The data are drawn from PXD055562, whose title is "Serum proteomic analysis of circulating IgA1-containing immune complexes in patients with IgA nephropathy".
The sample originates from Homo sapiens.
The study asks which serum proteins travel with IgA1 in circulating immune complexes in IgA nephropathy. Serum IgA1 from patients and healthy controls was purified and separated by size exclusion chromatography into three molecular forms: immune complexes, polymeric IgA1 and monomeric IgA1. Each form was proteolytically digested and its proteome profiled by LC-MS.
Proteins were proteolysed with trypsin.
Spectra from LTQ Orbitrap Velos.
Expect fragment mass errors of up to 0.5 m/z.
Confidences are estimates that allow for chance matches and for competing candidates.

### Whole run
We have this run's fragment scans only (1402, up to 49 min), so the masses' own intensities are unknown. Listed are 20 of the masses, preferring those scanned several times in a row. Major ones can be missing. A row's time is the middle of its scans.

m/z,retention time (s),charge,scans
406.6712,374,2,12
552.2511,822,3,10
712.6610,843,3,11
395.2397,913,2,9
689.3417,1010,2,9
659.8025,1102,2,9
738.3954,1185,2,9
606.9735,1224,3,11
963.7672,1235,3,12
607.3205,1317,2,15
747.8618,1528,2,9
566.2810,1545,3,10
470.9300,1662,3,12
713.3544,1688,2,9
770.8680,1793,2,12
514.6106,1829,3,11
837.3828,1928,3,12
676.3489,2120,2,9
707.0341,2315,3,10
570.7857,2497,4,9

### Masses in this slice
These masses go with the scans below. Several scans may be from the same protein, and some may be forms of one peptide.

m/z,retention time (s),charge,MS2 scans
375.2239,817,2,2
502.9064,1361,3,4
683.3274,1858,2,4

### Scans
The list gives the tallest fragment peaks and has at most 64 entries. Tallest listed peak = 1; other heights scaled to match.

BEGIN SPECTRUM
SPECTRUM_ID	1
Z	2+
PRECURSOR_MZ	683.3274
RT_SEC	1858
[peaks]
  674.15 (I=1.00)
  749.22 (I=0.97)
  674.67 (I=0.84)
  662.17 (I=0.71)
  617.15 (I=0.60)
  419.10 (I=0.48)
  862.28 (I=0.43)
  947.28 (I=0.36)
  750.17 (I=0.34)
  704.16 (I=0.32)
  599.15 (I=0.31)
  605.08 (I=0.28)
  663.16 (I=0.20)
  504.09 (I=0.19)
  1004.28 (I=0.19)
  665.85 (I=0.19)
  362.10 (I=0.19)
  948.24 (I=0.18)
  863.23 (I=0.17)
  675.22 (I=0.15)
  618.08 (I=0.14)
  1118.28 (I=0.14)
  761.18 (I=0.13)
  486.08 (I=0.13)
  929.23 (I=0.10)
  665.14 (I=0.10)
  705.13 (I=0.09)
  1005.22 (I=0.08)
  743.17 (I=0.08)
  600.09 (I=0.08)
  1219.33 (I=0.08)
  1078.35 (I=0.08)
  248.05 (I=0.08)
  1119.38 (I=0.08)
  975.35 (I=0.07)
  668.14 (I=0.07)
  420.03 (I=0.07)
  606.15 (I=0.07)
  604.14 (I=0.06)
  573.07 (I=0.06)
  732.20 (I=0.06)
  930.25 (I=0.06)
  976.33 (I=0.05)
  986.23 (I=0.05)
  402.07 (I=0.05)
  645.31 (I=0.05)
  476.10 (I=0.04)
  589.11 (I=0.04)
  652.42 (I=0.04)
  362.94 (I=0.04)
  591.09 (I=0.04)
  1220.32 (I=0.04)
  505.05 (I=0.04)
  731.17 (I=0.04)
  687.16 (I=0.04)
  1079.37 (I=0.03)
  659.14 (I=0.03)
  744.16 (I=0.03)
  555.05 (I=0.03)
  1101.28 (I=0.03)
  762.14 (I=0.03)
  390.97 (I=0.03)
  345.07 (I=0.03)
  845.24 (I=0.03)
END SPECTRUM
Fragment annotation:
248.05,y2 +TK
362.10,y3 +N
419.10,y4 +G
605.08,y5 +W
662.17,y6 +G
749.22,y7 +S
862.28,y8 +I
975.35,y9 +L
1078.35,y10 +C
604.14,y11^2 +E
390.97,b4
504.09,b5 +L
617.15,b6 +I
704.16,b7 +S
761.18,b8 +G
947.28,b9 +W
1004.28,b10 +G
1118.28,b11 +N
1219.33,b12 +T
345.07,y3-NH3
402.07,y4-NH3
731.17,y7-H2O
732.20,y7-NH3
845.24,y8-NH3
486.08,b5-H2O
599.15,b6-H2O
743.17,b8-H2O
929.23,b9-H2O
986.23,b10-H2O
1101.28,b11-NH3
476.10,a5
589.11,a6
674.15,precursor-H2O^2
420.03,y4 M+1
505.05,b5 M+1
600.09,b6-H2O M+1
606.15,y5 M+1
618.08,b6 M+1
663.16,y6 M+1
705.13,b7 M+1
744.16,b8-H2O M+1
750.17,y7 M+1
762.14,b8 M+1
863.23,y8 M+1
930.25,b9-H2O M+1
948.24,b9 M+1
1005.22,b10 M+1
1079.37,y10 M+1
1119.38,b11 M+1
1220.32,b12 M+1
First choice: GTECLISGWGNTK, very strong, 99%
Protein: Trypsin (P00761, Sus scrofa), a common contaminant

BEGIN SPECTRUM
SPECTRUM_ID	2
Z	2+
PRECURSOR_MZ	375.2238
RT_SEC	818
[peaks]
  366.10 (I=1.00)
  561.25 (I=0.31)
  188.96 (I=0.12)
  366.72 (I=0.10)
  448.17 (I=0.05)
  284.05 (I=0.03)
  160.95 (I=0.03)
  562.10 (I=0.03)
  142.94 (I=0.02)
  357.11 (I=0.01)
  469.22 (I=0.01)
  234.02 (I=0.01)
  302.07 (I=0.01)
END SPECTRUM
Fragment annotation:
234.02,y2 +SK
448.17,y4 +TL
561.25,y5 +L
188.96,b2 +ST
302.07,b3 +L
284.05,b3-H2O
160.95,a2
366.10,precursor-H2O^2
562.10,y5 M+1
First choice: STLTLSK, strong, 95%
Protein: Immunoglobulin kappa light chain (P0DOX7) (or a close relative)

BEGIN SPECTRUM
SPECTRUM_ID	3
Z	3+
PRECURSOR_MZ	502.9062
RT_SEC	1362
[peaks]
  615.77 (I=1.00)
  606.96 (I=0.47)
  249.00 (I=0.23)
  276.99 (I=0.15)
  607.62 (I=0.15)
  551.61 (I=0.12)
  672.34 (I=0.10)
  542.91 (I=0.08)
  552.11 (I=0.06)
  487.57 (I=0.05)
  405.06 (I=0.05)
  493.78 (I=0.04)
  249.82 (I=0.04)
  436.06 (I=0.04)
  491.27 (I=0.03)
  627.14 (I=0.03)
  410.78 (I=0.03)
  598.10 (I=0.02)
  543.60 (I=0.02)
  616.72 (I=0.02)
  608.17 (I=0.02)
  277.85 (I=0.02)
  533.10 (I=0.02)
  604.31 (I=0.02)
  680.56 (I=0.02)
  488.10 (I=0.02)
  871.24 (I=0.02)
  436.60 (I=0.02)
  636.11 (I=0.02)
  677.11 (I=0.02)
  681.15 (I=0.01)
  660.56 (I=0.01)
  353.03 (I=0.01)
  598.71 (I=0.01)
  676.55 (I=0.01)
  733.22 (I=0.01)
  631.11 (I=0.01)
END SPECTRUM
Fragment annotation:
627.14,y5
436.06,y7^2 +PF
487.57,y8^2 +C
551.61,y9^2 +Q
615.77,y10^2 +Q
410.78,y10^3
672.34,y11^2 +L
276.99,b2 +YL
405.06,b3 +Q
733.22,b6 +QCP
607.62,y10-NH3^2
249.00,a2
First choice: YLQQCPFDEHVK, very strong, 99%
Protein: Albumin (ALB, P02769, Bos taurus), a common contaminant

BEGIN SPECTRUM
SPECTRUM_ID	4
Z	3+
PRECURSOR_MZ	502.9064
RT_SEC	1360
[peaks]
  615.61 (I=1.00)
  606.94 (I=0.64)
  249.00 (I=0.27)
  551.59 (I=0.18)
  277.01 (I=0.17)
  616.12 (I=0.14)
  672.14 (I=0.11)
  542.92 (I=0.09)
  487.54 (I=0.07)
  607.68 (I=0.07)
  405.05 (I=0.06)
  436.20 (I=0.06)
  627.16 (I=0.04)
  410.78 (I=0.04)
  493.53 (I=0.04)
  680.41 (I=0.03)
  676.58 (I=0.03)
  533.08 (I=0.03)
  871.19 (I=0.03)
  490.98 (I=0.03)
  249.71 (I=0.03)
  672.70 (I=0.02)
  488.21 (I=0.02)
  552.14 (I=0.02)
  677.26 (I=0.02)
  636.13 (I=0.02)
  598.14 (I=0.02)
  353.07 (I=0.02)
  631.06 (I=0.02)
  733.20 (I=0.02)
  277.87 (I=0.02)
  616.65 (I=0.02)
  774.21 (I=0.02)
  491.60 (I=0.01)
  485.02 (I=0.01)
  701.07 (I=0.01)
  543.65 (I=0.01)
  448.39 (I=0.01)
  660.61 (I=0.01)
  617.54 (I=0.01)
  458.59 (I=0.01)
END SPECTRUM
Same precursor as scan 3 and at about the same time. Recurring here: that scan's b2, b3, b6, y5, y7^2, y8^2, y9^2 and y10^2.
Fragment annotation:
627.16,y5
774.21,y6 +F
871.19,y7 +P
436.20,y7^2
487.54,y8^2 +C
551.59,y9^2 +Q
615.61,y10^2 +Q
277.01,b2 +YL
405.05,b3 +Q
533.08,b4 +Q
636.13,b5 +C
733.20,b6 +P
606.94,y10-H2O^2
249.00,a2
542.92,y9-H2O^2 or y9-NH3^2
First choice: YLQQCPFDEHVK, very strong, 99%
Protein: Albumin (ALB, P02769, Bos taurus), a common contaminant

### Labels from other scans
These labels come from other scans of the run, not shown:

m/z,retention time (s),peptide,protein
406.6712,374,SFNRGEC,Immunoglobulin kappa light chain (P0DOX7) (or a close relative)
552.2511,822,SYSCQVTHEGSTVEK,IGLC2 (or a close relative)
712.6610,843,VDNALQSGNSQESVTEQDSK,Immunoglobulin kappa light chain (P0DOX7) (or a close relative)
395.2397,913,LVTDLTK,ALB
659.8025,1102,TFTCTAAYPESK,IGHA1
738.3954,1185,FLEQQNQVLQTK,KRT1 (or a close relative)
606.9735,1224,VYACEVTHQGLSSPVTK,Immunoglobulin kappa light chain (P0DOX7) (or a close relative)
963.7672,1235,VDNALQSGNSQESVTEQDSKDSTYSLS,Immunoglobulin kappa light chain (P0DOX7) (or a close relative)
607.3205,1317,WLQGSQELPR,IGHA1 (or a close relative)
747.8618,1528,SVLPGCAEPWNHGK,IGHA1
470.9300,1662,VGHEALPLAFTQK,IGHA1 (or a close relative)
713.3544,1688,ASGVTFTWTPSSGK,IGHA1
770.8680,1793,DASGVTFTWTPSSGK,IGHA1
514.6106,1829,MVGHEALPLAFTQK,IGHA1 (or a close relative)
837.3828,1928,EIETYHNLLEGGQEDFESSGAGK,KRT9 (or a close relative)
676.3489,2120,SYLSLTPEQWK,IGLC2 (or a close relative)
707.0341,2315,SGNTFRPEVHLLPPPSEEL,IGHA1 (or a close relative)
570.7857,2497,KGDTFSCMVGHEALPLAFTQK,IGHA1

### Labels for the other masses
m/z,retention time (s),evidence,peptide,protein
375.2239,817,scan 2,STLTLSK,Immunoglobulin kappa light chain (P0DOX7) (or a close relative)
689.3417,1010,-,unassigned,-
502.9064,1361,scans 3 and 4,YLQQCPFDEHVK,"ALB of Bos taurus, a contaminant"
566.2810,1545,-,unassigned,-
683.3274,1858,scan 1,GTECLISGWGNTK,"Trypsin (P00761) of Sus scrofa, a contaminant"